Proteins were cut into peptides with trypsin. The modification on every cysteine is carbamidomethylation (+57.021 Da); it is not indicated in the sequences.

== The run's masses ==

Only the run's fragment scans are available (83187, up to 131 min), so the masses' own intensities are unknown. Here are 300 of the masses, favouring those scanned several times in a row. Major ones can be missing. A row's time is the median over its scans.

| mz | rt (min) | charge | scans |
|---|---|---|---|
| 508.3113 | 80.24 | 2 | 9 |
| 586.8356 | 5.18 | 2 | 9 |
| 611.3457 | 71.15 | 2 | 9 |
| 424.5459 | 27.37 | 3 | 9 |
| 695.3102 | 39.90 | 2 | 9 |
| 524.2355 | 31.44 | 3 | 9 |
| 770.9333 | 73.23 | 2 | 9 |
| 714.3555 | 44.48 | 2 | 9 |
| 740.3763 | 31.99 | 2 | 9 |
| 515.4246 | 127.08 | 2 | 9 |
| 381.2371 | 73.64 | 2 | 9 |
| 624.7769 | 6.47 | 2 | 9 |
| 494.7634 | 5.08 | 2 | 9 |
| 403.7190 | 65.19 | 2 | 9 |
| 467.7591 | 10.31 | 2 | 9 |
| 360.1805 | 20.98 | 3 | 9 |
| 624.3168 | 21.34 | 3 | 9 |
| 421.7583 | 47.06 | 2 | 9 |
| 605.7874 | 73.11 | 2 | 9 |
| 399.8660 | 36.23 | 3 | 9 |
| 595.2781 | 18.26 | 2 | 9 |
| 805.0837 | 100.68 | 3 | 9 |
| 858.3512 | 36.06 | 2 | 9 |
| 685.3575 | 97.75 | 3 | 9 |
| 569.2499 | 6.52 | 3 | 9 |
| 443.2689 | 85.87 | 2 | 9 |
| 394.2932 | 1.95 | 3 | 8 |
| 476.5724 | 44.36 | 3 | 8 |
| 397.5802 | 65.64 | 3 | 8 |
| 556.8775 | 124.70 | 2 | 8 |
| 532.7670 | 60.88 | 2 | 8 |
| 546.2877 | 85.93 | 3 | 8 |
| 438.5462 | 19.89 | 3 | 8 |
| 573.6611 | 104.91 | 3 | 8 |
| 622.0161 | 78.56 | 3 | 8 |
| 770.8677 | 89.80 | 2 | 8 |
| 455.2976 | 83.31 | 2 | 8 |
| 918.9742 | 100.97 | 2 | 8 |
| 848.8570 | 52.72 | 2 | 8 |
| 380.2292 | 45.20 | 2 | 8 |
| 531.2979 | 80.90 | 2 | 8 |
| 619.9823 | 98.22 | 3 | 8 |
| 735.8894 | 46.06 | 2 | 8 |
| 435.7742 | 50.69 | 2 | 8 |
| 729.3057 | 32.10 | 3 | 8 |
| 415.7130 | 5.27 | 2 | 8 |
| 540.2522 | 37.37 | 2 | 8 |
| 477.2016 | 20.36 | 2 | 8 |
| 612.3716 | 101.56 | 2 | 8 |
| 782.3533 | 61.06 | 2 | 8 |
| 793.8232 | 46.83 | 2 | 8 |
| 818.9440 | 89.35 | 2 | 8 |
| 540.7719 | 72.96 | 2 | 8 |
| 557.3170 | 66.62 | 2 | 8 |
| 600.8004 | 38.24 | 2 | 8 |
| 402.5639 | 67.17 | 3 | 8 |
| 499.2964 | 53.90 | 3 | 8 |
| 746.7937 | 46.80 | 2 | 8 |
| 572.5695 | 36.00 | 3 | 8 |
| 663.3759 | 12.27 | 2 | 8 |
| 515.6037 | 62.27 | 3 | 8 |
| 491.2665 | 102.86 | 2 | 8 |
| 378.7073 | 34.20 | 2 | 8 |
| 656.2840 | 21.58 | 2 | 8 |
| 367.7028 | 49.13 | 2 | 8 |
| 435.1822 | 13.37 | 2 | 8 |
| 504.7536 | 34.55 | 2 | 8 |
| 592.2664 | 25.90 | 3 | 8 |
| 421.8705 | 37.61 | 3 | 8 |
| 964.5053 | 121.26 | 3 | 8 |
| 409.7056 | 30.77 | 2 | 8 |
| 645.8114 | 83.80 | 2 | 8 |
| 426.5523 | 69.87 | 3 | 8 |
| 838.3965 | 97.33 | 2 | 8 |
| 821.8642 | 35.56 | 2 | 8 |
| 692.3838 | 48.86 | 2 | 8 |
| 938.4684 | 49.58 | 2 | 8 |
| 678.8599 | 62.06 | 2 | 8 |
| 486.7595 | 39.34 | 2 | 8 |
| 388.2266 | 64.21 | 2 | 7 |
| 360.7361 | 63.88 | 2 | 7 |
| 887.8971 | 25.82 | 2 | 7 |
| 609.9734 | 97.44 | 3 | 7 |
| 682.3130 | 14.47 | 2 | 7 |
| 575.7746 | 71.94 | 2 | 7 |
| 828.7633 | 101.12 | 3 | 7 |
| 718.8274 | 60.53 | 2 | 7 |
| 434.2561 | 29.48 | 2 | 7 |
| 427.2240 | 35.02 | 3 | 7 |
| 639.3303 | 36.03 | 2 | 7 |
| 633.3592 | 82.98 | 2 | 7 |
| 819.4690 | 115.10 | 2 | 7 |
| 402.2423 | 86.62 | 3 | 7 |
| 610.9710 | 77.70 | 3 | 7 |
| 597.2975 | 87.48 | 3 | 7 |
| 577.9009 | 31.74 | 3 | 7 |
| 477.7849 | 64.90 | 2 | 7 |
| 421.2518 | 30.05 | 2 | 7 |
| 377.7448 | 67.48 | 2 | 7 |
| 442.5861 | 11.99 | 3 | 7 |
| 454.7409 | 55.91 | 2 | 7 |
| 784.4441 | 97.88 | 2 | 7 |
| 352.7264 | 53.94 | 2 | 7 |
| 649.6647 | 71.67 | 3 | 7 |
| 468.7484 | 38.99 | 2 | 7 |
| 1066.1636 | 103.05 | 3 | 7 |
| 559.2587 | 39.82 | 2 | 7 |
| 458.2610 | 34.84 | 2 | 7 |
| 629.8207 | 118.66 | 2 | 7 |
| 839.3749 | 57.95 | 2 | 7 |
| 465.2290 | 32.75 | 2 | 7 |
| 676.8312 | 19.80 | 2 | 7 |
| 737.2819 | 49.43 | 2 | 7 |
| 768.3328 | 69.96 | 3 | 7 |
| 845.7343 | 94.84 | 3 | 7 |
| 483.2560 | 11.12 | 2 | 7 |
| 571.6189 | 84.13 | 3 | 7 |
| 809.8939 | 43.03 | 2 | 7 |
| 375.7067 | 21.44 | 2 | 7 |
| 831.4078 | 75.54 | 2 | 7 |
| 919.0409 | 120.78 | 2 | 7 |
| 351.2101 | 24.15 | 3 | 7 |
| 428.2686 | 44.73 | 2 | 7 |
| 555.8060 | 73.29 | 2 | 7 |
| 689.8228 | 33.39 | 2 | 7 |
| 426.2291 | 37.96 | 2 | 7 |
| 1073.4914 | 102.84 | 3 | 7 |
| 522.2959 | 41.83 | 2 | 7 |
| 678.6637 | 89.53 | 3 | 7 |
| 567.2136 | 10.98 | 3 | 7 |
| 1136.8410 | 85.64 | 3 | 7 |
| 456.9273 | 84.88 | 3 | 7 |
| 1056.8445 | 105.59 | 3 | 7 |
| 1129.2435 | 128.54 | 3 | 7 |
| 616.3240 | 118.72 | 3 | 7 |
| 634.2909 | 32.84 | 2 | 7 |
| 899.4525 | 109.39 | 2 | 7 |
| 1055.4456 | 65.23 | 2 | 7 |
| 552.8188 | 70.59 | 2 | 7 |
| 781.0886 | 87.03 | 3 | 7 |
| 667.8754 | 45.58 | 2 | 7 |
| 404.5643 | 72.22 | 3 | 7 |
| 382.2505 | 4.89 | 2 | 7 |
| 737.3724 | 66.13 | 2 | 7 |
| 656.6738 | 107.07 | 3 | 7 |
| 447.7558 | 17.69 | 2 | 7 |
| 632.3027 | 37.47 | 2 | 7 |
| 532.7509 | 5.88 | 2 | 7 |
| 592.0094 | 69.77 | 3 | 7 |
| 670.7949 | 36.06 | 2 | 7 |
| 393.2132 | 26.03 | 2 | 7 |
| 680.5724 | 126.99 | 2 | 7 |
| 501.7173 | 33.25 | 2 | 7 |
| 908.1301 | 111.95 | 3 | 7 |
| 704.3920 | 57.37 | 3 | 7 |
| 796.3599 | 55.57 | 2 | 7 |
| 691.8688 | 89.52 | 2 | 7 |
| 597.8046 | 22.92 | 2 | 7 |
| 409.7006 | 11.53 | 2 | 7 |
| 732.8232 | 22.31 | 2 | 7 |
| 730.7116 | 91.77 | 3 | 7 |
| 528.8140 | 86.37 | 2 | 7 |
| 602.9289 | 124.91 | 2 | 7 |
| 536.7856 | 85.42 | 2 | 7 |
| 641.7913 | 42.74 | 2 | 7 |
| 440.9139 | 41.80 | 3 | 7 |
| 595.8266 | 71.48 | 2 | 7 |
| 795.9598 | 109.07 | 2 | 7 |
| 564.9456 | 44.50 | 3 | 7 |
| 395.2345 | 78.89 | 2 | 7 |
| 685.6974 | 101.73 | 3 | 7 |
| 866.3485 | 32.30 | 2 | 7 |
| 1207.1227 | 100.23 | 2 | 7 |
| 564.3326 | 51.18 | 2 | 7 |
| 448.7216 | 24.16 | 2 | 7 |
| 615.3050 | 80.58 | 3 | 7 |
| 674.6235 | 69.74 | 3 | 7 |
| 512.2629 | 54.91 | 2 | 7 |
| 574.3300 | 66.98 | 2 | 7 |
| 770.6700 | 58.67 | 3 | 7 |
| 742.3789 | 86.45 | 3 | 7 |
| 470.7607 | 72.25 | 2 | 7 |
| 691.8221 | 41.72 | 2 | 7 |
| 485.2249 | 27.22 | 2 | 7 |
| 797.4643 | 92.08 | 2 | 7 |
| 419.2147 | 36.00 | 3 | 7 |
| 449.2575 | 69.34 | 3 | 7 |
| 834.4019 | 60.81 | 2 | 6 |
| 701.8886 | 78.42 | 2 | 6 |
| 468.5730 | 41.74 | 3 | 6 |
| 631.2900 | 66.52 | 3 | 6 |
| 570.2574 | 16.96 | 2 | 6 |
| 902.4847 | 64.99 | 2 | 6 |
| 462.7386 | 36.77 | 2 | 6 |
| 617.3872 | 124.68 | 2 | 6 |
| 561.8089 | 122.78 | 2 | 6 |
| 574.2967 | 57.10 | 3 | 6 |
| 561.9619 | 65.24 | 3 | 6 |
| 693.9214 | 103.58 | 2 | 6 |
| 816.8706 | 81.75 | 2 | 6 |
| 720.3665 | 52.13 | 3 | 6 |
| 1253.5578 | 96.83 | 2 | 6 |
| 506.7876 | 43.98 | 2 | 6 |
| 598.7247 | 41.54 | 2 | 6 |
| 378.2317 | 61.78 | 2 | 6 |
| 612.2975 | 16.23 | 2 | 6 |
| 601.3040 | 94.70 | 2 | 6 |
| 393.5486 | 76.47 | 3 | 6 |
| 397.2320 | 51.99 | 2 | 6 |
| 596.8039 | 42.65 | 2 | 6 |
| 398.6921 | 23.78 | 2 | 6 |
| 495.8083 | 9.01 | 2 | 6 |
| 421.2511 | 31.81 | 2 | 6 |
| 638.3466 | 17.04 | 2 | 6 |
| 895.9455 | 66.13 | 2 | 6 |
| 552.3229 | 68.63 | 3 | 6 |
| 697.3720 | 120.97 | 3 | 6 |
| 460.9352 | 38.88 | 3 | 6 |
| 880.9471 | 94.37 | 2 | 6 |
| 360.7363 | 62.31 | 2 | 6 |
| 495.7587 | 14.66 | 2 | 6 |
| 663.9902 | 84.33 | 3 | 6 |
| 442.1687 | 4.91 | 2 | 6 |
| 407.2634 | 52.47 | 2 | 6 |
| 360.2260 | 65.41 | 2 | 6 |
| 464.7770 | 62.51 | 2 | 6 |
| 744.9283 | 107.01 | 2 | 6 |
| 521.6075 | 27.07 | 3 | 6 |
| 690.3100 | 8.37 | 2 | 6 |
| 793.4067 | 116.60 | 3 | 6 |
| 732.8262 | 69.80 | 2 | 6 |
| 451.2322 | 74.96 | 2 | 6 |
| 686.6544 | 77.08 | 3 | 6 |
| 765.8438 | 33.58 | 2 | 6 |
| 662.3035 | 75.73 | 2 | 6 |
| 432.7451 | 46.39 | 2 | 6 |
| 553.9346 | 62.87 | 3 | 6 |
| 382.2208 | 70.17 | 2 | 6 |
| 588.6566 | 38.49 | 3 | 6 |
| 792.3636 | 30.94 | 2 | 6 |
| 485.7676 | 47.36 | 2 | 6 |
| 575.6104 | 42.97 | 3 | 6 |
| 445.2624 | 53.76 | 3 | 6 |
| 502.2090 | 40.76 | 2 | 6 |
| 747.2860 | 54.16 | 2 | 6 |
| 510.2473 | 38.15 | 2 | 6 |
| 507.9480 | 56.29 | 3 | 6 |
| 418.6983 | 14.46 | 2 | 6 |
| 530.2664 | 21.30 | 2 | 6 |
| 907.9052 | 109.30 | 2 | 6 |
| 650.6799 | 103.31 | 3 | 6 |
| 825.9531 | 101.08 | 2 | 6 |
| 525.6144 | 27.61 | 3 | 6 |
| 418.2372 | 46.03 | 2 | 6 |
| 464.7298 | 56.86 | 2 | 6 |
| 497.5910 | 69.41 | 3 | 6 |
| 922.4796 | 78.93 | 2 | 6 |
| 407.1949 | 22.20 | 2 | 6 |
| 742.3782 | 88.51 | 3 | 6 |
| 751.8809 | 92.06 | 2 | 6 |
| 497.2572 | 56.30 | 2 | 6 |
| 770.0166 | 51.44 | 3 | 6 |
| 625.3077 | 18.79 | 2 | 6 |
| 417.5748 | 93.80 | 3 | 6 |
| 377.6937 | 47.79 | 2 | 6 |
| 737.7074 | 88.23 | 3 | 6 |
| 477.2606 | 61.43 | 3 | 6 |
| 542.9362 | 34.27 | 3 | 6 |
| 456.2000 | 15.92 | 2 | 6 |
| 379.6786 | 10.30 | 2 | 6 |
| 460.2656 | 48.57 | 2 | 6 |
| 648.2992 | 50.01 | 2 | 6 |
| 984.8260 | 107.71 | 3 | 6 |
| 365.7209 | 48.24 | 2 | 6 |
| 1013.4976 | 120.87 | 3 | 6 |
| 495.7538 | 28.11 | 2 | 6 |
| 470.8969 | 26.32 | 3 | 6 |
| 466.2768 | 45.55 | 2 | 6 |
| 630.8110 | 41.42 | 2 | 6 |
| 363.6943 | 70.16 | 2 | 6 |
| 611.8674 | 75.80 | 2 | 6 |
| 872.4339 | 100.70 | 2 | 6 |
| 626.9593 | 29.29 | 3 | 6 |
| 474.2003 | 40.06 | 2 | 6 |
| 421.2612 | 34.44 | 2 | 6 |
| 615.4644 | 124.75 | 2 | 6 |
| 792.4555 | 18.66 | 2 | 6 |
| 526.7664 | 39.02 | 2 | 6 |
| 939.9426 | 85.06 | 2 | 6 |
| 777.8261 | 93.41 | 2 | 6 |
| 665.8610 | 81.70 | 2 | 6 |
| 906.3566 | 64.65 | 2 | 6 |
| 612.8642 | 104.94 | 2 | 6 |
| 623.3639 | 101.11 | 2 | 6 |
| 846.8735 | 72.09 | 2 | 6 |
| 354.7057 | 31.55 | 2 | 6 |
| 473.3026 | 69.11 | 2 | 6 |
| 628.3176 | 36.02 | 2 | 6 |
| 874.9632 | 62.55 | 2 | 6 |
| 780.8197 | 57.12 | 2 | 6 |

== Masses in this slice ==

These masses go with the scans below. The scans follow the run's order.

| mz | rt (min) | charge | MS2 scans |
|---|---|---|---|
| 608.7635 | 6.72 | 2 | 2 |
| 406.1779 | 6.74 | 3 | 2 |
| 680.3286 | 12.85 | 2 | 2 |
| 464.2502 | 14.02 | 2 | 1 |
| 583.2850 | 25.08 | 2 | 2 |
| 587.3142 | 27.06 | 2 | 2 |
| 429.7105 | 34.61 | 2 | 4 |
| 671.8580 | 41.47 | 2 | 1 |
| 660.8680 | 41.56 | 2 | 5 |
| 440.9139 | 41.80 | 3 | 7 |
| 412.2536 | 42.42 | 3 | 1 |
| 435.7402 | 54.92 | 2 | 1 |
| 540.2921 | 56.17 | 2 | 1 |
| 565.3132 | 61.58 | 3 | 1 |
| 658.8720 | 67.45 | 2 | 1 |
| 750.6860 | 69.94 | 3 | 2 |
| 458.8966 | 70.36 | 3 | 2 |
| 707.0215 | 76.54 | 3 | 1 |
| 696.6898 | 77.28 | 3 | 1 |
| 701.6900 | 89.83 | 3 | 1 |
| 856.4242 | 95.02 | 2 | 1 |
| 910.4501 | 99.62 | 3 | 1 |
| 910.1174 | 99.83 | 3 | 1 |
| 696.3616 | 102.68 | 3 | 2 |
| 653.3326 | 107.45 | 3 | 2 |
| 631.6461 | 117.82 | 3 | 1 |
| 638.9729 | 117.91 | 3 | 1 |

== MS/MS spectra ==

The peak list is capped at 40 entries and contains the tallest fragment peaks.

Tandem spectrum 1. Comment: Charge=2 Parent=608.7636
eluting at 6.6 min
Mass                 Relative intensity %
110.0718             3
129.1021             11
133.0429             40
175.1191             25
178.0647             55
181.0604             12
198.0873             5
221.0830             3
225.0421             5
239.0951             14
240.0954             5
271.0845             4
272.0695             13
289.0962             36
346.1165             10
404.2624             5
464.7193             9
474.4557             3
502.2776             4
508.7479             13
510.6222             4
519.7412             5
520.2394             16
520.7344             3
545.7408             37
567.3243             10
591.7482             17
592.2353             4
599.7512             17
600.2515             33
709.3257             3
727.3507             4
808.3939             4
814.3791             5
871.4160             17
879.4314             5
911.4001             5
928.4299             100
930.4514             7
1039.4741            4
Candidate: CQGGSCYTKR
Estimated probability: 0.99
Labelled peaks: y8 (928.4299), a1 (133.0429), b2 (289.0962), prec-NH3 2+ (600.2515), y1 (175.1191), y7 (871.4160), prec-H2O 2+ (599.7512), y9-NH3 2+ (520.2394), b2-NH3 (272.0695), b3 (346.1165), y4 (567.3243), y8 2+ (464.7193), y6 (814.3791), y8-NH3 (911.4001), y3 (404.2624), y9-H2O 2+ (519.7412), y5 (727.3507), b2-H2O (271.0845), y9-NH3 (1039.4741)

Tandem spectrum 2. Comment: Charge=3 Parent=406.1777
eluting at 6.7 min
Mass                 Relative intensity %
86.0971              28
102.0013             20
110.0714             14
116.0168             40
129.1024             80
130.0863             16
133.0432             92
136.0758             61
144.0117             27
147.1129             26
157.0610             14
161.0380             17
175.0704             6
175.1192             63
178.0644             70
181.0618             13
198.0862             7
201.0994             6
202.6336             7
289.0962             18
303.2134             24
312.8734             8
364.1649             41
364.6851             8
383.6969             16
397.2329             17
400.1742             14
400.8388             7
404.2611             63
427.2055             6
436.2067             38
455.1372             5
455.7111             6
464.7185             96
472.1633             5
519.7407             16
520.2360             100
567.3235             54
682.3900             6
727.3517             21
Same neutral mass as scan 1, in a different charge state and at about the same time. Recurring here: that scan's b2, y1, y3, y4, y5 and y8 2+.
Candidate: CQGGSCYTKR
Estimated probability: 0.99
Labelled peaks: y9-NH3 2+ (520.2360), y8 2+ (464.7185), a1 (133.0432), y3 (404.2611), y1 (175.1192), imm(Y) (136.0758), y4 (567.3235), y7 2+ (436.2067), y2 (303.2134), y5 (727.3517), b2 (289.0962), y9-H2O 2+ (519.7407), prec-H2O 3+ (400.1742), y3 2+ (202.6336), y7-H2O 2+ (427.2055), y8-H2O 2+ (455.7111), b5-H2O (472.1633)

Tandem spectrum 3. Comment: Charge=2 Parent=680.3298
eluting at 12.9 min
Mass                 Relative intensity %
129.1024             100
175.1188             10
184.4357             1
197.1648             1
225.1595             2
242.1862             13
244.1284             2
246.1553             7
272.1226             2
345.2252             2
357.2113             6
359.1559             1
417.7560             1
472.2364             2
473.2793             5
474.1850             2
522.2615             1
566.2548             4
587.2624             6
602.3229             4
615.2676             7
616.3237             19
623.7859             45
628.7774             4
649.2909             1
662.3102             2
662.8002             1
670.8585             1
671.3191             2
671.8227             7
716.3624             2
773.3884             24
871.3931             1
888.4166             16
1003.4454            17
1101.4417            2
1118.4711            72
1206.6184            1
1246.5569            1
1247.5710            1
Candidate: not identified

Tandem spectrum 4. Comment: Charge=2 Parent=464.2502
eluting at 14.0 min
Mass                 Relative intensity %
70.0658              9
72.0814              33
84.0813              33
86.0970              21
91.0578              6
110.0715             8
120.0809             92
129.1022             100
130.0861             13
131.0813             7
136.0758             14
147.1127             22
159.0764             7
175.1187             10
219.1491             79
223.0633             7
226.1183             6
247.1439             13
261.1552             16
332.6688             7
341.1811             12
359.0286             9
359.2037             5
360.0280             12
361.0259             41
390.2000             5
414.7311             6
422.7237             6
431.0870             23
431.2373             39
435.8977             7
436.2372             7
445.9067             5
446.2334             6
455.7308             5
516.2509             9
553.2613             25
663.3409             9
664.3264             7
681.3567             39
Candidate: FVKYENK
Estimated probability: 0.99
Labelled peaks: y1-H2O (129.1022), imm(F) (120.0809), a2 (219.1491), y5 (681.3567), imm(K-NH3) (84.0813), imm(V) (72.0814), y4 (553.2613), y1 (147.1127), y2 (261.1552), imm(Y) (136.0758), b2 (247.1439), y1-NH3 (130.0861), y5 2+ (341.1811), y5-H2O (663.3409), y5-NH3 2+ (332.6688), y5-NH3 (664.3264), y3 (390.2000)

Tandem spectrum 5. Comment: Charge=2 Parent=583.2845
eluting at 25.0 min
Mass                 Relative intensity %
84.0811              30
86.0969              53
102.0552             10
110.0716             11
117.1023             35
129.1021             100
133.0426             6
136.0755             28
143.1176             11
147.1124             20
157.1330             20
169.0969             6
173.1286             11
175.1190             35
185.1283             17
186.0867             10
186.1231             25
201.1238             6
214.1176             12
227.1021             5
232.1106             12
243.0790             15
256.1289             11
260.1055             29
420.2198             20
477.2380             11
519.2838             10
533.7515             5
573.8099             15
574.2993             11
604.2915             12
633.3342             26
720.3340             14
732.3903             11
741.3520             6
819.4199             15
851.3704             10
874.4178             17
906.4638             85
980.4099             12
Candidate: VCSSVNVGSTR
Estimated probability: 0.99
Labelled peaks: y9 (906.4638), y1 (175.1190), b2 (260.1055), y6 (633.3342), y4 (420.2198), y8 (819.4199), a2 (232.1106), y7 (732.3903), y5 (519.2838), imm(C(cam)) (133.0426), y10 2+ (533.7515)

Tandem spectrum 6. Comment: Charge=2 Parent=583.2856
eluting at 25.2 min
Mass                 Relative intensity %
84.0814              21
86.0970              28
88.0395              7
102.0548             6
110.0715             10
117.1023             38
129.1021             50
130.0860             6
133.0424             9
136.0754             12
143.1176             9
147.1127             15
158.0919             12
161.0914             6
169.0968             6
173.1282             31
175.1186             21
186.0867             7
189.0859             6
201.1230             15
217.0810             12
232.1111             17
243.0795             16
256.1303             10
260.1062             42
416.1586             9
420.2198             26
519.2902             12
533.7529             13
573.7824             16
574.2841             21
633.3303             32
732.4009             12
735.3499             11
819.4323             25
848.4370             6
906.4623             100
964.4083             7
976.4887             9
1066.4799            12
Same precursor as scan 5 and at about the same time. The peaks in common include that scan's y1, y4, y5, y6, y7, y8, y9 and y10 2+.
Candidate: VCSSVNVGSTR
Estimated probability: 0.99
Labelled peaks: y9 (906.4623), b2 (260.1062), y6 (633.3303), y4 (420.2198), y8 (819.4323), prec-H2O 2+ (574.2841), y1 (175.1186), a2 (232.1111), y10 2+ (533.7529), y7 (732.4009), y5 (519.2902), y1-NH3 (158.0919), imm(C(cam)) (133.0424), b4-H2O (416.1586), int(ST) (189.0859), int(ST-CO) (161.0914)

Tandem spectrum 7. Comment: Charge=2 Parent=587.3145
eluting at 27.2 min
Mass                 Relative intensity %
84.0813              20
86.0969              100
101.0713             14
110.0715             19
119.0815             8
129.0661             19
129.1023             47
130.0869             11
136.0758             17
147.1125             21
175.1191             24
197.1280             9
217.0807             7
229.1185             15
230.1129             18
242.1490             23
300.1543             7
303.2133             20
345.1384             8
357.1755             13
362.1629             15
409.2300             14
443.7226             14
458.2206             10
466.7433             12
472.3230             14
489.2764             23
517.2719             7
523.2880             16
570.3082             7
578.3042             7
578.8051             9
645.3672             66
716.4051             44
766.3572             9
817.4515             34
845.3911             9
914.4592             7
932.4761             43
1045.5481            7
Candidate: GALDTAGVADRK
Estimated probability: 0.99
Labelled peaks: imm(L/I) (86.0969), y6 (645.3672), y1-H2O (129.1023), y7 (716.4051), y9 (932.4761), y8 (817.4515), b3 (242.1490), y4 (489.2764), y1 (147.1125), y2 (303.2133), imm(K-NH3) (84.0813), b2 (129.0661), int(TAG) (230.1129), y10 2+ (523.2880), int(LD) (229.1185), a2 (101.0713), y8 2+ (409.2300), b4 (357.1755), y9 2+ (466.7433), y1-NH3 (130.0869), b5 (458.2206), prec-NH3 2+ (578.8051), int(DTAG) (345.1384), prec-H2O 2+ (578.3042), y9-H2O (914.4592), int(ALD) (300.1543), int(DT) (217.0807)

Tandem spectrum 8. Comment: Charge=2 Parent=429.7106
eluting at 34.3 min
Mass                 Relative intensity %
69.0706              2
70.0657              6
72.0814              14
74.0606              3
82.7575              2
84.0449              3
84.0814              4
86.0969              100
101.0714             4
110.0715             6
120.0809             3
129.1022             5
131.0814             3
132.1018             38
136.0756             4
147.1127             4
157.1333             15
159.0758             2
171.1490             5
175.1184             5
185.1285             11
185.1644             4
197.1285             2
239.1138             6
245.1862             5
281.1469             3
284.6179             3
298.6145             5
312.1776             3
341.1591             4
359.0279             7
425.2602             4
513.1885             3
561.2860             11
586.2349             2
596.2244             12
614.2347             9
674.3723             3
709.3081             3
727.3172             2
Candidate: HTCGGTLI
Estimated probability: 0.95
Labelled peaks: imm(L/I) (86.0969), y1 (132.1018), b6-H2O (596.2244), b6 (614.2347), imm(H) (110.0715), b2 (239.1138), y2 (245.1862), b6-H2O 2+ (298.6145), int(GT-CO) (131.0814), b5 (513.1885), imm(T) (74.0606), b7-H2O (709.3081), int(GT) (159.0758), b7 (727.3172)

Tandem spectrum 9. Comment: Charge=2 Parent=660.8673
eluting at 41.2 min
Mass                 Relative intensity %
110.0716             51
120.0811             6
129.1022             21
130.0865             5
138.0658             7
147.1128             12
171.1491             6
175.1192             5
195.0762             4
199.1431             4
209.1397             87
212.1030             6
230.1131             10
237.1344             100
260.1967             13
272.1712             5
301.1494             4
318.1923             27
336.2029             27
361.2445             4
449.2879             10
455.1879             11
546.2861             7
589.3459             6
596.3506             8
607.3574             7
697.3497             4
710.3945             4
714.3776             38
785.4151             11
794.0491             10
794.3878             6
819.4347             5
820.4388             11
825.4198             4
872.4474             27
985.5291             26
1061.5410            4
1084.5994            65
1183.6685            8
Candidate: HVVISAPAGNDLK
Estimated probability: 0.99
Labelled peaks: b2 (237.1344), a2 (209.1397), y11 (1084.5994), imm(H) (110.0716), y7 (714.3776), y9 (872.4474), b3-H2O (318.1923), b3 (336.2029), y10 (985.5291), y1-H2O (129.1022), y2 (260.1967), y1 (147.1128), int(PAGND) (455.1879), y8 (785.4151), b4 (449.2879), y12 (1183.6685), y5 (546.2861), b6 (607.3574), int(VV-CO) (171.1491), b6-H2O (589.3459), y1-NH3 (130.0865), b11 (1061.5410), int(VV) (199.1431), y7-NH3 (697.3497)

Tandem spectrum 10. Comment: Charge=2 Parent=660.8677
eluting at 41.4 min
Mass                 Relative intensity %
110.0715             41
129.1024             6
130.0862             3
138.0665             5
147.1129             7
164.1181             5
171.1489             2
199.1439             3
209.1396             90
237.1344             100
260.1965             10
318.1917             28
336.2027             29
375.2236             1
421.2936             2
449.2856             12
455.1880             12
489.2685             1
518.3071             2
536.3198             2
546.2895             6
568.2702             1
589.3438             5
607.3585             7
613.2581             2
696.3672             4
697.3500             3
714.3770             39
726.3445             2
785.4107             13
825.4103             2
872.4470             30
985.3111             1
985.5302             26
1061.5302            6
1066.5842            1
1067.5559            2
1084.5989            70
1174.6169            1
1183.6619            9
The same precursor as scan 9 and at about the same time. The peaks in common include scan 9's y2, y5, y7, y8, y9, y10, y11 and y12.
Candidate: HVVISAPAGNDLK
Estimated probability: 0.99
Labelled peaks: b2 (237.1344), a2 (209.1396), y11 (1084.5989), imm(H) (110.0715), y7 (714.3770), y9 (872.4470), b3 (336.2027), b3-H2O (318.1917), y10 (985.5302), y8 (785.4107), int(PAGND) (455.1880), b4 (449.2856), y2 (260.1965), y12 (1183.6619), y1 (147.1129), b6 (607.3585), y5 (546.2895), y1-H2O (129.1024), b11 (1061.5302), b6-H2O (589.3438), y7-H2O (696.3672), y7-NH3 (697.3500), int(VV) (199.1439), y1-NH3 (130.0862), b5 (536.3198), a4 (421.2936), int(VV-CO) (171.1489), b5-H2O (518.3071), b12 (1174.6169), y4 (489.2685), y3 (375.2236), y11-H2O (1066.5842), int(PAGNDL) (568.2702)

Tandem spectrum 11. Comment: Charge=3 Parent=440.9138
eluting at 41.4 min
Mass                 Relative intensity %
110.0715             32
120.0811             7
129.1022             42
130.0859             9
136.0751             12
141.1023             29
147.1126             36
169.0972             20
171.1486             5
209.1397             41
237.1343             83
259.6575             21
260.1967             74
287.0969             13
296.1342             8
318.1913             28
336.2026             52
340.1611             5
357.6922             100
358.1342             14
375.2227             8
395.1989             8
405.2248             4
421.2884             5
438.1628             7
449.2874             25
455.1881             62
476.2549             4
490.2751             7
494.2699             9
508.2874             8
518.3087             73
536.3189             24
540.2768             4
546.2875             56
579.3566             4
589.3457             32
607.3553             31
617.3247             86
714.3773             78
The same neutral mass as scan 9, at another charge and at about the same time. Recurring here: that scan's b2, b3, b4, b6, y1, y2, y5 and y7.
Candidate: HVVISAPAGNDLK
Estimated probability: 0.99
Labelled peaks: y7 2+ (357.6922), y6 (617.3247), b2 (237.1343), y7 (714.3773), y2 (260.1967), b5-H2O (518.3087), int(PAGND) (455.1881), y5 (546.2875), b3 (336.2026), y1-H2O (129.1022), a2 (209.1397), y1 (147.1126), b6-H2O (589.3457), imm(H) (110.0715), b6 (607.3553), int(AP-CO) (141.1023), b3-H2O (318.1913), b4 (449.2874), b5 (536.3189), b5-H2O 2+ (259.6575), int(AP) (169.0972), int(AGND) (358.1342), int(GND) (287.0969), y1-NH3 (130.0859), y3 (375.2227), a4 (421.2884), int(PAGN) (340.1611), a6 (579.3566)

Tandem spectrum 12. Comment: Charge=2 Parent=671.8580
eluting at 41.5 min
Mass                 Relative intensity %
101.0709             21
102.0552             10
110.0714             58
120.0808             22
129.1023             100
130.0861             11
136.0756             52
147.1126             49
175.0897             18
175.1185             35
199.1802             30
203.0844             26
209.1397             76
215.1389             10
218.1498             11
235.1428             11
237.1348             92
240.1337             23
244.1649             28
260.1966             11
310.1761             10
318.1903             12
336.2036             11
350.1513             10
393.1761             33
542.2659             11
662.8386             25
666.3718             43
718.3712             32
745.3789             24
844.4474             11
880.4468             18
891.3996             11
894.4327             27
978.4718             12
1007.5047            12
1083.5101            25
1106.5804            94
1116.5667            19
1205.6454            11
Relative to scan 10, this peptide measures about 21.98 Da heavier. Recurring here: scan 10's b2, b3, y1 and y2. Moved by the same mass: scan 10's b11 to 1083.5101, y9 to 894.4327, y10 to 1007.5047, y11 to 1106.5804, y12 to 1205.6454.
Candidate: HVVISAPAGNDLK with a sodium ion in place of a proton (+21.982 Da); the site is not settled
Estimated probability: 0.90
Labelled peaks: y1-H2O (129.1023), y11 (1106.5804), b2 (237.1348), a2 (209.1397), imm(H) (110.0714), y1 (147.1126), y9 (894.4327), b11 (1083.5101), int(APA) (240.1337), b3-H2O (318.1903), y10 (1007.5047), b3 (336.2036), y1-NH3 (130.0861), y2 (260.1966), b11 2+ (542.2659), y12 (1205.6454)

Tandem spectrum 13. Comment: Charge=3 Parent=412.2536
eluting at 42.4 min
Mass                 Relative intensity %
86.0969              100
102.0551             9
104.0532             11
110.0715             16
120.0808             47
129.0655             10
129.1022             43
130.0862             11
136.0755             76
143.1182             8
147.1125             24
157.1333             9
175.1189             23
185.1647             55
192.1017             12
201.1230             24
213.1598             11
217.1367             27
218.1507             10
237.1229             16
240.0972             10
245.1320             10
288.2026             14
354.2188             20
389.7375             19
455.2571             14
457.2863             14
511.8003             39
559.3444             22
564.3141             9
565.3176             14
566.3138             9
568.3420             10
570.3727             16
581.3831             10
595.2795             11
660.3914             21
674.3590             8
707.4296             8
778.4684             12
Candidate: VILMAHLGRPK
Estimated probability: 0.99
Labelled peaks: imm(L/I) (86.0969), a2 (185.1647), y1-H2O (129.1022), y9 2+ (511.8003), int(LM-CO) (217.1367), y1 (147.1125), y6 2+ (354.2188), b7 2+ (389.7375), y5 (570.3727), imm(H) (110.0715), b4 (457.2863), y8 2+ (455.2571), b7 (778.4684), b2 (213.1598), imm(M) (104.0532), y1-NH3 (130.0862), y10 2+ (568.3420), int(LM) (245.1320), y6 (707.4296)

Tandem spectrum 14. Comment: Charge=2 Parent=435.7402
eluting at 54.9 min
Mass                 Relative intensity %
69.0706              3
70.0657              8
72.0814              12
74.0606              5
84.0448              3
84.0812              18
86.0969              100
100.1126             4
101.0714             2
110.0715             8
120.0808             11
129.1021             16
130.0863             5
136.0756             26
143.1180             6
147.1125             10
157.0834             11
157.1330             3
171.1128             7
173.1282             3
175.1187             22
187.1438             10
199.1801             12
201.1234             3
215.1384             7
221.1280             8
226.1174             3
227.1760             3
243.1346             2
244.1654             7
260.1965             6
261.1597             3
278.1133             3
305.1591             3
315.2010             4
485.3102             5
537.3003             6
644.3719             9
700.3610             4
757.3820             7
Candidate: IGYGGYLK
Estimated probability: 0.99
Labelled peaks: imm(L/I) (86.0969), imm(Y) (136.0756), imm(K-NH3) (84.0812), y1-H2O (129.1021), y1 (147.1125), y7 (757.3820), b2 (171.1128), y5 (537.3003), y2 (260.1965), a2 (143.1180), y1-NH3 (130.0863), y6 (700.3610), int(GYG) (278.1133)

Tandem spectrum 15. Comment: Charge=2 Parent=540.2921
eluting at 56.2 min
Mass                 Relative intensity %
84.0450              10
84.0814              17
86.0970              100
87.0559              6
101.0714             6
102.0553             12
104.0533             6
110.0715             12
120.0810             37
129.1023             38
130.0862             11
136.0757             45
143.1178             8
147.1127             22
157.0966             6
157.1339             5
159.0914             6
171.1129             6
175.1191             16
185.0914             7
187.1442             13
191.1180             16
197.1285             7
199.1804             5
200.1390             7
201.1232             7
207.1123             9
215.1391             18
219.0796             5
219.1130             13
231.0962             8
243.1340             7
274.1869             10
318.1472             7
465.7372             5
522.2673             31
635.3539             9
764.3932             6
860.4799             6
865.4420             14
Candidate: LTTEIPYSR
Estimated probability: 0.99
Labelled peaks: imm(L/I) (86.0970), imm(Y) (136.0757), y4 (522.2673), b2 (215.1391), y1 (175.1191), y7 (865.4420), a2 (187.1442), imm(E) (102.0553), imm(E-H2O) (84.0450), y5 (635.3539), int(TE) (231.0962), b2-H2O (197.1285), int(EI) (243.1340), y6 (764.3932)

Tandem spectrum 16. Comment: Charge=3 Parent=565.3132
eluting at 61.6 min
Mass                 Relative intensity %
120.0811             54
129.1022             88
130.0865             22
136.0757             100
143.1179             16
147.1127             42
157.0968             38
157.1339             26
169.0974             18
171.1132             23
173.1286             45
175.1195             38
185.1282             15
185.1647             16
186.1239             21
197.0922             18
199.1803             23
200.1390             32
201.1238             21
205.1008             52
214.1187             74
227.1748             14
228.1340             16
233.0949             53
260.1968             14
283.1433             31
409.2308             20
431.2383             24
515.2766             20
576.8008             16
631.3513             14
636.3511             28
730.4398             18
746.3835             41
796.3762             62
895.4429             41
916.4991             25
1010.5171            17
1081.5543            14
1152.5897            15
Candidate: VNVNIAATTVENYRK picked at isotope +2
Estimated probability: 0.85
Labelled peaks: imm(Y) (136.0757), y1-H2O (129.1022), b2 (214.1187), y1 (147.1127), y1-NH3 (130.0865), a2 (186.1239), b2-NH3 (197.0922), y8 (1010.5171), y10 2+ (576.8008), y10 (1152.5897), y9 (1081.5543)

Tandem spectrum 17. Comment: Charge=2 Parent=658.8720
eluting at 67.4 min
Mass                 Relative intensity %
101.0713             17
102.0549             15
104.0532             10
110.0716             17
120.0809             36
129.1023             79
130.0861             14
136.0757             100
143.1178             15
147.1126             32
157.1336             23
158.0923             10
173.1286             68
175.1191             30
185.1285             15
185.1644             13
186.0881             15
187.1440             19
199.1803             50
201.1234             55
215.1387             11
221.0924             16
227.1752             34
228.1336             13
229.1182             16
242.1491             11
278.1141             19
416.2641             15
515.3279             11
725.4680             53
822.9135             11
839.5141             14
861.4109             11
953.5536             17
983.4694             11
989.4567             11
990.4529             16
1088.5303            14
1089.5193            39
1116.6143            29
Candidate: TVYNNPIVLQR
Estimated probability: 0.99
Labelled peaks: imm(Y) (136.0757), a2 (173.1286), b2 (201.1234), y6 (725.4680), y1 (175.1191), y9 (1116.6143), imm(Q) (101.0713), y8 (953.5536), y3 (416.2641), y7 (839.5141), y4 (515.3279), y1-NH3 (158.0923)

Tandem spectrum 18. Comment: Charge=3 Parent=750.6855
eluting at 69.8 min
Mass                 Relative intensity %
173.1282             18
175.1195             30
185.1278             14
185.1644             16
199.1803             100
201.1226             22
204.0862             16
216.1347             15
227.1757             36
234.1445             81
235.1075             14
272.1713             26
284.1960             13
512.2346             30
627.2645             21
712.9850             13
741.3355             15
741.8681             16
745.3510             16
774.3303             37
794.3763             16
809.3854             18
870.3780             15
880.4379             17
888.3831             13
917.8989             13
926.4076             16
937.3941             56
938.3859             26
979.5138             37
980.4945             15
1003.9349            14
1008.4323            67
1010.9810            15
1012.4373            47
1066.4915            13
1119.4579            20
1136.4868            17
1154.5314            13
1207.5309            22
Candidate: IIGDHTDKYAQAYFDYDSK
Estimated probability: 0.99
Labelled peaks: a2 (199.1803), y2 (234.1445), y8 (1008.4323), y7 (937.3941), y17 2+ (1012.4373), y6 (774.3303), b2 (227.1757), y4 (512.2346), y10 (1207.5309), y5 (627.2645), y9-NH3 (1119.4579), y9 (1136.4868), y15 2+ (926.4076), y12-NH3 2+ (741.3355), y2-H2O (216.1347), y17-NH3 2+ (1003.9349), int(YA) (235.1075), y15-NH3 2+ (917.8989), b3 (284.1960), y18 3+ (712.9850)

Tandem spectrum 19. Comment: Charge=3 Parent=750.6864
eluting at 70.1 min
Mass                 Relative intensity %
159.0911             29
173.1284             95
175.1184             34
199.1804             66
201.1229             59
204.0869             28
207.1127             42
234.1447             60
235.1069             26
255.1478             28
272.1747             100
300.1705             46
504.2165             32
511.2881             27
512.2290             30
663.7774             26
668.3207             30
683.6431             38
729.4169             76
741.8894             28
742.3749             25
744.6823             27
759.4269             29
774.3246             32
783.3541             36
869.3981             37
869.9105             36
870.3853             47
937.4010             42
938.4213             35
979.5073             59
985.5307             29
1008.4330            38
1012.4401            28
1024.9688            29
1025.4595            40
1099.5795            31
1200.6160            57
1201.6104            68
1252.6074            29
The same precursor as scan 18 and at about the same time. Shared peaks include that scan's y2, y4, y6, y7, y8 and y17 2+.
Candidate: IIGDHTDKYAQAYFDYDSK
Estimated probability: 0.90
Lower-ranked matches: TVSSHALNIFGDHSDVYACR picked at isotope +1 (0.05)
More than one peptide fits the precursor and some of the fragments.
Labelled peaks (top candidate): a2 (199.1804), y2 (234.1447), y7 (937.4010), y8 (1008.4330), b15 2+ (869.9105), y6 (774.3246), y4 (512.2290), y17 2+ (1012.4401), prec-H2O 3+ (744.6823)

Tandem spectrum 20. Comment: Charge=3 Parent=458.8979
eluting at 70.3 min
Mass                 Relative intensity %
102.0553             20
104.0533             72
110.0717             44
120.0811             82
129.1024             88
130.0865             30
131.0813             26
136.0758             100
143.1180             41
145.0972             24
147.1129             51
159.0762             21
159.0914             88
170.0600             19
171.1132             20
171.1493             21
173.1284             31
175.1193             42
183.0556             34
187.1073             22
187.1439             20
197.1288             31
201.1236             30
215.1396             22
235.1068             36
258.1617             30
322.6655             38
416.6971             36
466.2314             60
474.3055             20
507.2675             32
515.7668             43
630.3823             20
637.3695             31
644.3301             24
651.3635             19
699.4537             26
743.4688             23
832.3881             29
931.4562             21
Candidate: GTWVVGMHAFNR
Estimated probability: 0.99
Labelled peaks: imm(W) (159.0914), imm(F) (120.0811), imm(M) (104.0533), y8 2+ (466.2314), imm(H) (110.0717), y9 2+ (515.7668), y1 (175.1193), y5 2+ (322.6655), y7 2+ (416.6971), y4 (507.2675), y7 (832.3881), a2 (131.0813), y5 (644.3301), b2 (159.0762), y8 (931.4562)

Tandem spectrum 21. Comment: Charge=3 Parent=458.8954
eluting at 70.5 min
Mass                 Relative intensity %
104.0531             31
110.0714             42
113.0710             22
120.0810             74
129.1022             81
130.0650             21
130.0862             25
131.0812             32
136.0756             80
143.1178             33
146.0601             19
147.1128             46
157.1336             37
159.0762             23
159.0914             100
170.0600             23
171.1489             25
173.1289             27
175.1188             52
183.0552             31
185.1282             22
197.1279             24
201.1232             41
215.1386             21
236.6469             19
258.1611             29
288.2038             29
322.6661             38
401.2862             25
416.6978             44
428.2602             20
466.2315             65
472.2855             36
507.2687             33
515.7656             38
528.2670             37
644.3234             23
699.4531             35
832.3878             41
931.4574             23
Same precursor as scan 20 and at about the same time. Recurring here: that scan's y4, y5, y5 2+, y7, y7 2+, y8, y8 2+ and y9 2+.
Candidate: GTWVVGMHAFNR
Estimated probability: 0.99
Labelled peaks: imm(W) (159.0914), imm(F) (120.0810), y8 2+ (466.2315), y1 (175.1188), y7 2+ (416.6978), imm(H) (110.0714), y7 (832.3878), y9 2+ (515.7656), y5 2+ (322.6661), y4 (507.2687), a2 (131.0812), imm(M) (104.0531), y8 (931.4574), y5 (644.3234), b2 (159.0762)

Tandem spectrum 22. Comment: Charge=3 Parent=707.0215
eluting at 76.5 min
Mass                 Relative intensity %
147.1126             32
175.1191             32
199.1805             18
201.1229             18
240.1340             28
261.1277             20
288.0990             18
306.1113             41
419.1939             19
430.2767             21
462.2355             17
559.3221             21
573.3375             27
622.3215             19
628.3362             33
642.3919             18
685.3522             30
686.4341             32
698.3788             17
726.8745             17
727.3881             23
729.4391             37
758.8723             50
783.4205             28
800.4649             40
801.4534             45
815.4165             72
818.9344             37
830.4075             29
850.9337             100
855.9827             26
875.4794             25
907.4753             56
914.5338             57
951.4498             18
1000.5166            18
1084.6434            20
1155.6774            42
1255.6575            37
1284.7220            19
Candidate: ASM[+15.9949]LAIM[+15.9949]NPDDKAGLEAALR
Estimated probability: 0.99
Labelled peaks: y16 2+ (850.9337), y15 2+ (815.4165), y17 2+ (907.4753), y14 2+ (758.8723), b3 (306.1113), y8 (800.4649), y12 (1255.6575), y16-CH4SO 2+ (818.9344), y12 2+ (628.3362), y1 (175.1191), y13 2+ (685.3522), y15-CH4SO 2+ (783.4205), y17-CH4SO 2+ (875.4794), y4 (430.2767), y5 (559.3221), int(M[+15.9949]L) (261.1277), b4 (419.1939), b3-H2O (288.0990), y14-CH4SO 2+ (726.8745)

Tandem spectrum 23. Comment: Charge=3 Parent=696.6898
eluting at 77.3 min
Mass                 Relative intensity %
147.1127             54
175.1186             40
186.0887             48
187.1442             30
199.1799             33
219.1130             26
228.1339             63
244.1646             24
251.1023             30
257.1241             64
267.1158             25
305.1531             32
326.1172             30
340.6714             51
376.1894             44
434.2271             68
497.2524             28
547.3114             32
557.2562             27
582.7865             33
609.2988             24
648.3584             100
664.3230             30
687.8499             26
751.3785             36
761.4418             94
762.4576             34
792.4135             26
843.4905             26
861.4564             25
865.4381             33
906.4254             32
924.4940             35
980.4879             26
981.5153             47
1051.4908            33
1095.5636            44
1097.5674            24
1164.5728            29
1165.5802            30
Candidate: KDEVHAALENGYLTISAEK
Estimated probability: 0.99
Labelled peaks: y6 (648.3584), y7 (761.4418), y4 (434.2271), y1 (147.1127), b6 2+ (340.6714), y9 (981.5153), y10 (1095.5636), b7 2+ (376.1894), b7 (751.3785), y8 (924.4940), b11 2+ (582.7865), b5 2+ (305.1531), y5 (547.3114), b11 M+1 (1165.5802), b12 2+ (664.3230), b11 (1164.5728), b9 2+ (497.2524), y18 2+ (980.4879), b5 (609.2988)

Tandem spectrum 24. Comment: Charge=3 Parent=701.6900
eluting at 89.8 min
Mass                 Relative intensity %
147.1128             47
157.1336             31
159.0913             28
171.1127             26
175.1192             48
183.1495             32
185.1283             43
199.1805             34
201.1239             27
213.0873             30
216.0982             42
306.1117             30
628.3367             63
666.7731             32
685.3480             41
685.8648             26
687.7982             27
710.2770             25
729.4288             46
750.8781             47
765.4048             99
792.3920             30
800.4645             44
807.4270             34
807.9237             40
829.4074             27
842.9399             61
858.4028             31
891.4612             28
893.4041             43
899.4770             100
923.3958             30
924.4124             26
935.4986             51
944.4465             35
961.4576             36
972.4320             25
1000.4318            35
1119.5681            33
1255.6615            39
Against scan 22, the neutral mass is about 15.99 Da lighter. Recurring here: scan 22's b3, y1, y8, y12 and y12 2+. Moved by the same mass, divided by the ion's charge: scan 22's y14 2+ to 750.8781, y15 2+ to 807.4270, y16 2+ to 842.9399, y17 2+ to 899.4770.
Candidate: ASM[+15.9949]LAIMNPDDKAGLEAALR
Estimated probability: 0.90
Labelled peaks: y17 2+ (899.4770), y12 2+ (628.3367), y16 2+ (842.9399), y1 (175.1192), y14 2+ (750.8781), y7 (729.4288), y8 (800.4645), y15 2+ M+1 (807.9237), y12 (1255.6615), y15 2+ (807.4270), b3 (306.1117)

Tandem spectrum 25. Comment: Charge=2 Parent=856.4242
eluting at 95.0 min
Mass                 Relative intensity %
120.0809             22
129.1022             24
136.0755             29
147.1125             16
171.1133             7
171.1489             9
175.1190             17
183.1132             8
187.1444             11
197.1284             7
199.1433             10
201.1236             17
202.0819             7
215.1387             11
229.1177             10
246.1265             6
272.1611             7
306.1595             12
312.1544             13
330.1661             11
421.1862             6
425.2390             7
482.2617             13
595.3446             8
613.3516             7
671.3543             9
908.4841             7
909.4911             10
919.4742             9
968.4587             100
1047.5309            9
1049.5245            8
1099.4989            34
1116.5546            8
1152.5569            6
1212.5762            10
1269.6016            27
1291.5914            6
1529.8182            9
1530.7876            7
Candidate: FGLTDEQSQAIVDMR picked at isotope +2
Estimated probability: 0.85
Lower-ranked matches: SIEIFCPENLSFQK (0.10)
More than one peptide fits the precursor and some of the fragments.
Labelled peaks (top candidate): imm(F) (120.0809), y1 (175.1190), y2 (306.1595), y8 (919.4742), y9 (1047.5309), y11 (1291.5914), y3 (421.1862)

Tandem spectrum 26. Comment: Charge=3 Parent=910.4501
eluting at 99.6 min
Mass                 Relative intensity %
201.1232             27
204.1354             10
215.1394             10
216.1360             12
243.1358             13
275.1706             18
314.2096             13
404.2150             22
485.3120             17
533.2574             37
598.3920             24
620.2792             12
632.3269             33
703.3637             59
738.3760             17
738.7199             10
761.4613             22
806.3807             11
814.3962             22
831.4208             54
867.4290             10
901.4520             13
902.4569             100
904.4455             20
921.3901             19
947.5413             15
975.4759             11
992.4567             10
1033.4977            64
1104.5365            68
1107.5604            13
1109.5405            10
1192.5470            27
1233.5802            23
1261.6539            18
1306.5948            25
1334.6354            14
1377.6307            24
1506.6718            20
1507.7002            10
Candidate: SKVGIIYWSSTGNTEAMAQAVEEGAK picked at isotope +2
Estimated probability: 0.90
Lower-ranked matches: SKVGIIYWSSTGN[+0.9840]TEAMAQAVEEGAK picked at isotope +1 (0.10)
A deamidated peptide is hard to tell from a heavier isotope of the unmodified one.
Labelled peaks (top candidate): y9 (902.4569), y11 (1104.5365), y10 (1033.4977), y7 (703.3637), y8 (831.4208), y5 (533.2574), y6 (632.3269), y2-NH3 (201.1232), b6 (598.3920), y12 (1233.5802), y8-NH3 (814.3962), y4 (404.2150), b7 (761.4613), b17-H2O 2+ (904.4455), y3 (275.1706), b12-H2O (1261.6539), b5 (485.3120), b8 (947.5413), y13 (1334.6354), b2 (216.1360)

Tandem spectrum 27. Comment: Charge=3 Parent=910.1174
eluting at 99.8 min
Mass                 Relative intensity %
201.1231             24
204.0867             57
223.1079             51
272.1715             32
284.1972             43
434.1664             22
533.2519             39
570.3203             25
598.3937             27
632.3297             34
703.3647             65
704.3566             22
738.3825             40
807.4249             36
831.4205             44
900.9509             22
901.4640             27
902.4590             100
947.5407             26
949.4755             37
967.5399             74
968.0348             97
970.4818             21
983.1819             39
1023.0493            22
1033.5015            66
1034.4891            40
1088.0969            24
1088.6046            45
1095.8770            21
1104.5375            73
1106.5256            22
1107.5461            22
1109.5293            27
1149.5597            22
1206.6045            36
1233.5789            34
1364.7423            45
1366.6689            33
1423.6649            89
Candidate: SKVGIIYWSSTGNTEAMAQAVEEGAK picked at isotope +1
Estimated probability: 0.90
Labelled peaks: y9 (902.4590), y11 (1104.5375), y10 (1033.5015), y7 (703.3647), y8 (831.4205), int(GII) (284.1972), y5 (533.2519), y12 (1233.5789), y6 (632.3297), b6 (598.3937), b8 (947.5407), y2-NH3 (201.1231)

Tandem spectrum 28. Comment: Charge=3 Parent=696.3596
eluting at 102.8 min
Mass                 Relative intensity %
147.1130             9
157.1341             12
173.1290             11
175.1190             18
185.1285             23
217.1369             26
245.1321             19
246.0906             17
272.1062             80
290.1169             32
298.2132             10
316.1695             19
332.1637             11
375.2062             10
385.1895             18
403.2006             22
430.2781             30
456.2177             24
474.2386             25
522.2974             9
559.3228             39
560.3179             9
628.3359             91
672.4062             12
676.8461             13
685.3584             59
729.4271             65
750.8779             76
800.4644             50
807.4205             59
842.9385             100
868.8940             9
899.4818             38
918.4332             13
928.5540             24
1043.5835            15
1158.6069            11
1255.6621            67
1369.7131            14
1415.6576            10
Relative to scan 24, this peptide measures about 15.99 Da lighter. The peaks in common include that scan's y7, y8, y12, y12 2+, y14 2+, y15 2+, y16 2+ and y17 2+. Shifted by that mass: scan 24's b3 to 290.1169.
Candidate: ASMLAIMNPDDKAGLEAALR
Estimated probability: 0.99
Labelled peaks: y16 2+ (842.9385), y12 2+ (628.3359), b3-H2O (272.1062), y14 2+ (750.8779), y12 (1255.6621), y7 (729.4271), y15 2+ (807.4205), y13 2+ (685.3584), y8 (800.4644), y5 (559.3228), y17 2+ (899.4818), b3 (290.1169), y4 (430.2781), int(ML-CO) (217.1369), b5 (474.2386), y9 (928.5540), int(LA) (185.1285), b4 (403.2006), int(MLA) (316.1695), int(ML) (245.1321), b4-H2O (385.1895), y1 (175.1190), int(MN) (246.0906), y10 (1043.5835), y13 (1369.7131), y13-NH3 2+ (676.8461), int(LA-CO) (157.1341), y6 (672.4062), int(SML) (332.1637), y11 (1158.6069), int(LAI) (298.2132), b14 (1415.6576), a4 (375.2062), y10 2+ (522.2974)

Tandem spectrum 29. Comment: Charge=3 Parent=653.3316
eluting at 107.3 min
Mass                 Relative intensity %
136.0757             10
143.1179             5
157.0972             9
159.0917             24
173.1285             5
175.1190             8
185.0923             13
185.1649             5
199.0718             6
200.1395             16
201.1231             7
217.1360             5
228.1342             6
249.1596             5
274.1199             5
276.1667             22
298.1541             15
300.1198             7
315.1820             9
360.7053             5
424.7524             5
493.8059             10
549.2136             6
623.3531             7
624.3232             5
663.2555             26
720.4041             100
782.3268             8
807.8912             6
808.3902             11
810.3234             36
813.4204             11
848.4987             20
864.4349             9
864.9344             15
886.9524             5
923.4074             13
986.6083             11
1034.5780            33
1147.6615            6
Candidate: NLIEDSVVYRDLFDTR picked at isotope +3
Estimated probability: 0.50
Lower-ranked matches: N[+0.9840]LIEDSVVYRDLFDTR picked at isotope +2 (0.15)
A deamidated peptide is hard to tell from a heavier isotope of the unmodified one.
Labelled peaks (top candidate): y2 (276.1667), a2 (200.1395), y14 2+ M+1 (864.9344), y13 2+ M+1 (808.3902), imm(Y) (136.0757), y14 2+ (864.4349), y1 (175.1190), b2 (228.1342), y13 2+ (807.8912)

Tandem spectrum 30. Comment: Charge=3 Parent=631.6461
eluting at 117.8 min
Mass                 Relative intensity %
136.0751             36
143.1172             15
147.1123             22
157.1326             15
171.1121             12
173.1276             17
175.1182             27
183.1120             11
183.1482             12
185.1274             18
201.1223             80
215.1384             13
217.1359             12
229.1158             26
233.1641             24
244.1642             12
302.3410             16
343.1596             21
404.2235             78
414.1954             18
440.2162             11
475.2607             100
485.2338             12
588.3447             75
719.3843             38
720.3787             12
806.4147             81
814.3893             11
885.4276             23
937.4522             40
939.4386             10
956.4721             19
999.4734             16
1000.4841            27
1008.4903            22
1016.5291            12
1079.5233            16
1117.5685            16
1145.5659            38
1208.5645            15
Candidate: DLNAASLEAAMSMIAGTAR
Estimated probability: 0.50
Lower-ranked matches: DLNAASIEAAMSMIAGTAR (0.50)
The I/L forms fit the peaks equally well.
Labelled peaks (top candidate): y5 (475.2607), y8 (806.4147), a2 (201.1223), y4 (404.2235), y6 (588.3447), y9 (937.4522), y7 (719.3843), y1 (175.1182), b2 (229.1158), b9 (885.4276), y10 (1008.4903), b3 (343.1596), b10 (956.4721), int(IA) (185.1274), b4 (414.1954), y11 (1079.5233), y12 (1208.5645), int(IA-CO) (157.1326), b5 (485.2338), b8 (814.3893), b10-NH3 (939.4386)

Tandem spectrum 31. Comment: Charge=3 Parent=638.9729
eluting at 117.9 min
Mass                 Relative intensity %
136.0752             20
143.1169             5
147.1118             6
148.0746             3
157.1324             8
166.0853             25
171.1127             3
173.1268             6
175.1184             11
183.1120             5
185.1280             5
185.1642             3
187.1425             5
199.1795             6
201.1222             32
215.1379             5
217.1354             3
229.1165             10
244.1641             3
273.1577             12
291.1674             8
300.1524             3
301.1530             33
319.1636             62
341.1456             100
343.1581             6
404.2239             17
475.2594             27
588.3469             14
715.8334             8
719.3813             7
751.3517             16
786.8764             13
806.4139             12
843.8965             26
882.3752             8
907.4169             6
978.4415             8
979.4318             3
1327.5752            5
Candidate: DLNAASLEAAMSMIAGTAR, carrying a sodium ion in place of a proton (+21.982 Da) at an undetermined site
Estimated probability: 0.45
Lower-ranked matches: DLNAASIEAAMSMIAGTAR + a sodium ion in place of a proton (+21.982 Da) (site open) (0.45)
The I/L forms fit the peaks equally well.
Labelled peaks (top candidate): a2 (201.1222), y5 (475.2594), y17 2+ (843.8965), y4 (404.2239), y15 2+ (751.3517), y6 (588.3469), y16 2+ (786.8764), y8 (806.4139), y1 (175.1184), b2 (229.1165), y14 2+ (715.8334), b10 (978.4415), y7 (719.3813), b3 (343.1581), b9 (907.4169), b13 (1327.5752)

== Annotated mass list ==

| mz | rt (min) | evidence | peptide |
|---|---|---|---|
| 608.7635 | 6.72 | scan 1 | CQGGSCYTKR |
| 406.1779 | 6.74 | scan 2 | CQGGSCYTKR |
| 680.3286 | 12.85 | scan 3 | unassigned |
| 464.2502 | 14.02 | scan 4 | FVKYENK |
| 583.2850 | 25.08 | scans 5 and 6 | VCSSVNVGSTR |
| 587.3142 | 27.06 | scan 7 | GALDTAGVADRK |
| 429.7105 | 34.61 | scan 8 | HTCGGTLI |
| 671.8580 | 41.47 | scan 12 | HVVISAPAGNDLK with a sodium ion in place of a proton (+21.982 Da) (unlocalised) |
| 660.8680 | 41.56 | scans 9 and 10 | HVVISAPAGNDLK |
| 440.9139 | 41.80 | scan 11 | HVVISAPAGNDLK |
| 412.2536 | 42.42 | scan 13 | VILMAHLGRPK |
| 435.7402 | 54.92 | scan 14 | IGYGGYLK |
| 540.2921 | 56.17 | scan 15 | LTTEIPYSR |
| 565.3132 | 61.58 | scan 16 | VNVNIAATTVENYRK picked at isotope +2 |
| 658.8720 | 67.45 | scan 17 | TVYNNPIVLQR |
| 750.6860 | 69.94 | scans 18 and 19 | IIGDHTDKYAQAYFDYDSK |
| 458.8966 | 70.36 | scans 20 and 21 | GTWVVGMHAFNR |
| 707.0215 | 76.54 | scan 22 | ASM[+15.9949]LAIM[+15.9949]NPDDKAGLEAALR |
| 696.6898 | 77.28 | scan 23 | KDEVHAALENGYLTISAEK |
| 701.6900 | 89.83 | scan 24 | ASM[+15.9949]LAIMNPDDKAGLEAALR |
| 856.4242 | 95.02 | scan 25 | FGLTDEQSQAIVDMR picked at isotope +2 |
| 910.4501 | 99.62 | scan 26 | SKVGIIYWSSTGNTEAMAQAVEEGAK picked at isotope +2 |
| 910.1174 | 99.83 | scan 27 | SKVGIIYWSSTGNTEAMAQAVEEGAK picked at isotope +1 |
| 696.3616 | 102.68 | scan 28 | ASMLAIMNPDDKAGLEAALR |
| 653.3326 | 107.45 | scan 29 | NLIEDSVVYRDLFDTR picked at isotope +3 (uncertain) |
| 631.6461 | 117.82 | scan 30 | DLNAASLEAAMSMIAGTAR (I or L uncertain) |
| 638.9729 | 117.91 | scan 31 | DLNAASLEAAMSMIAGTAR with a sodium ion in place of a proton (+21.982 Da); the site is not settled (I or L uncertain) |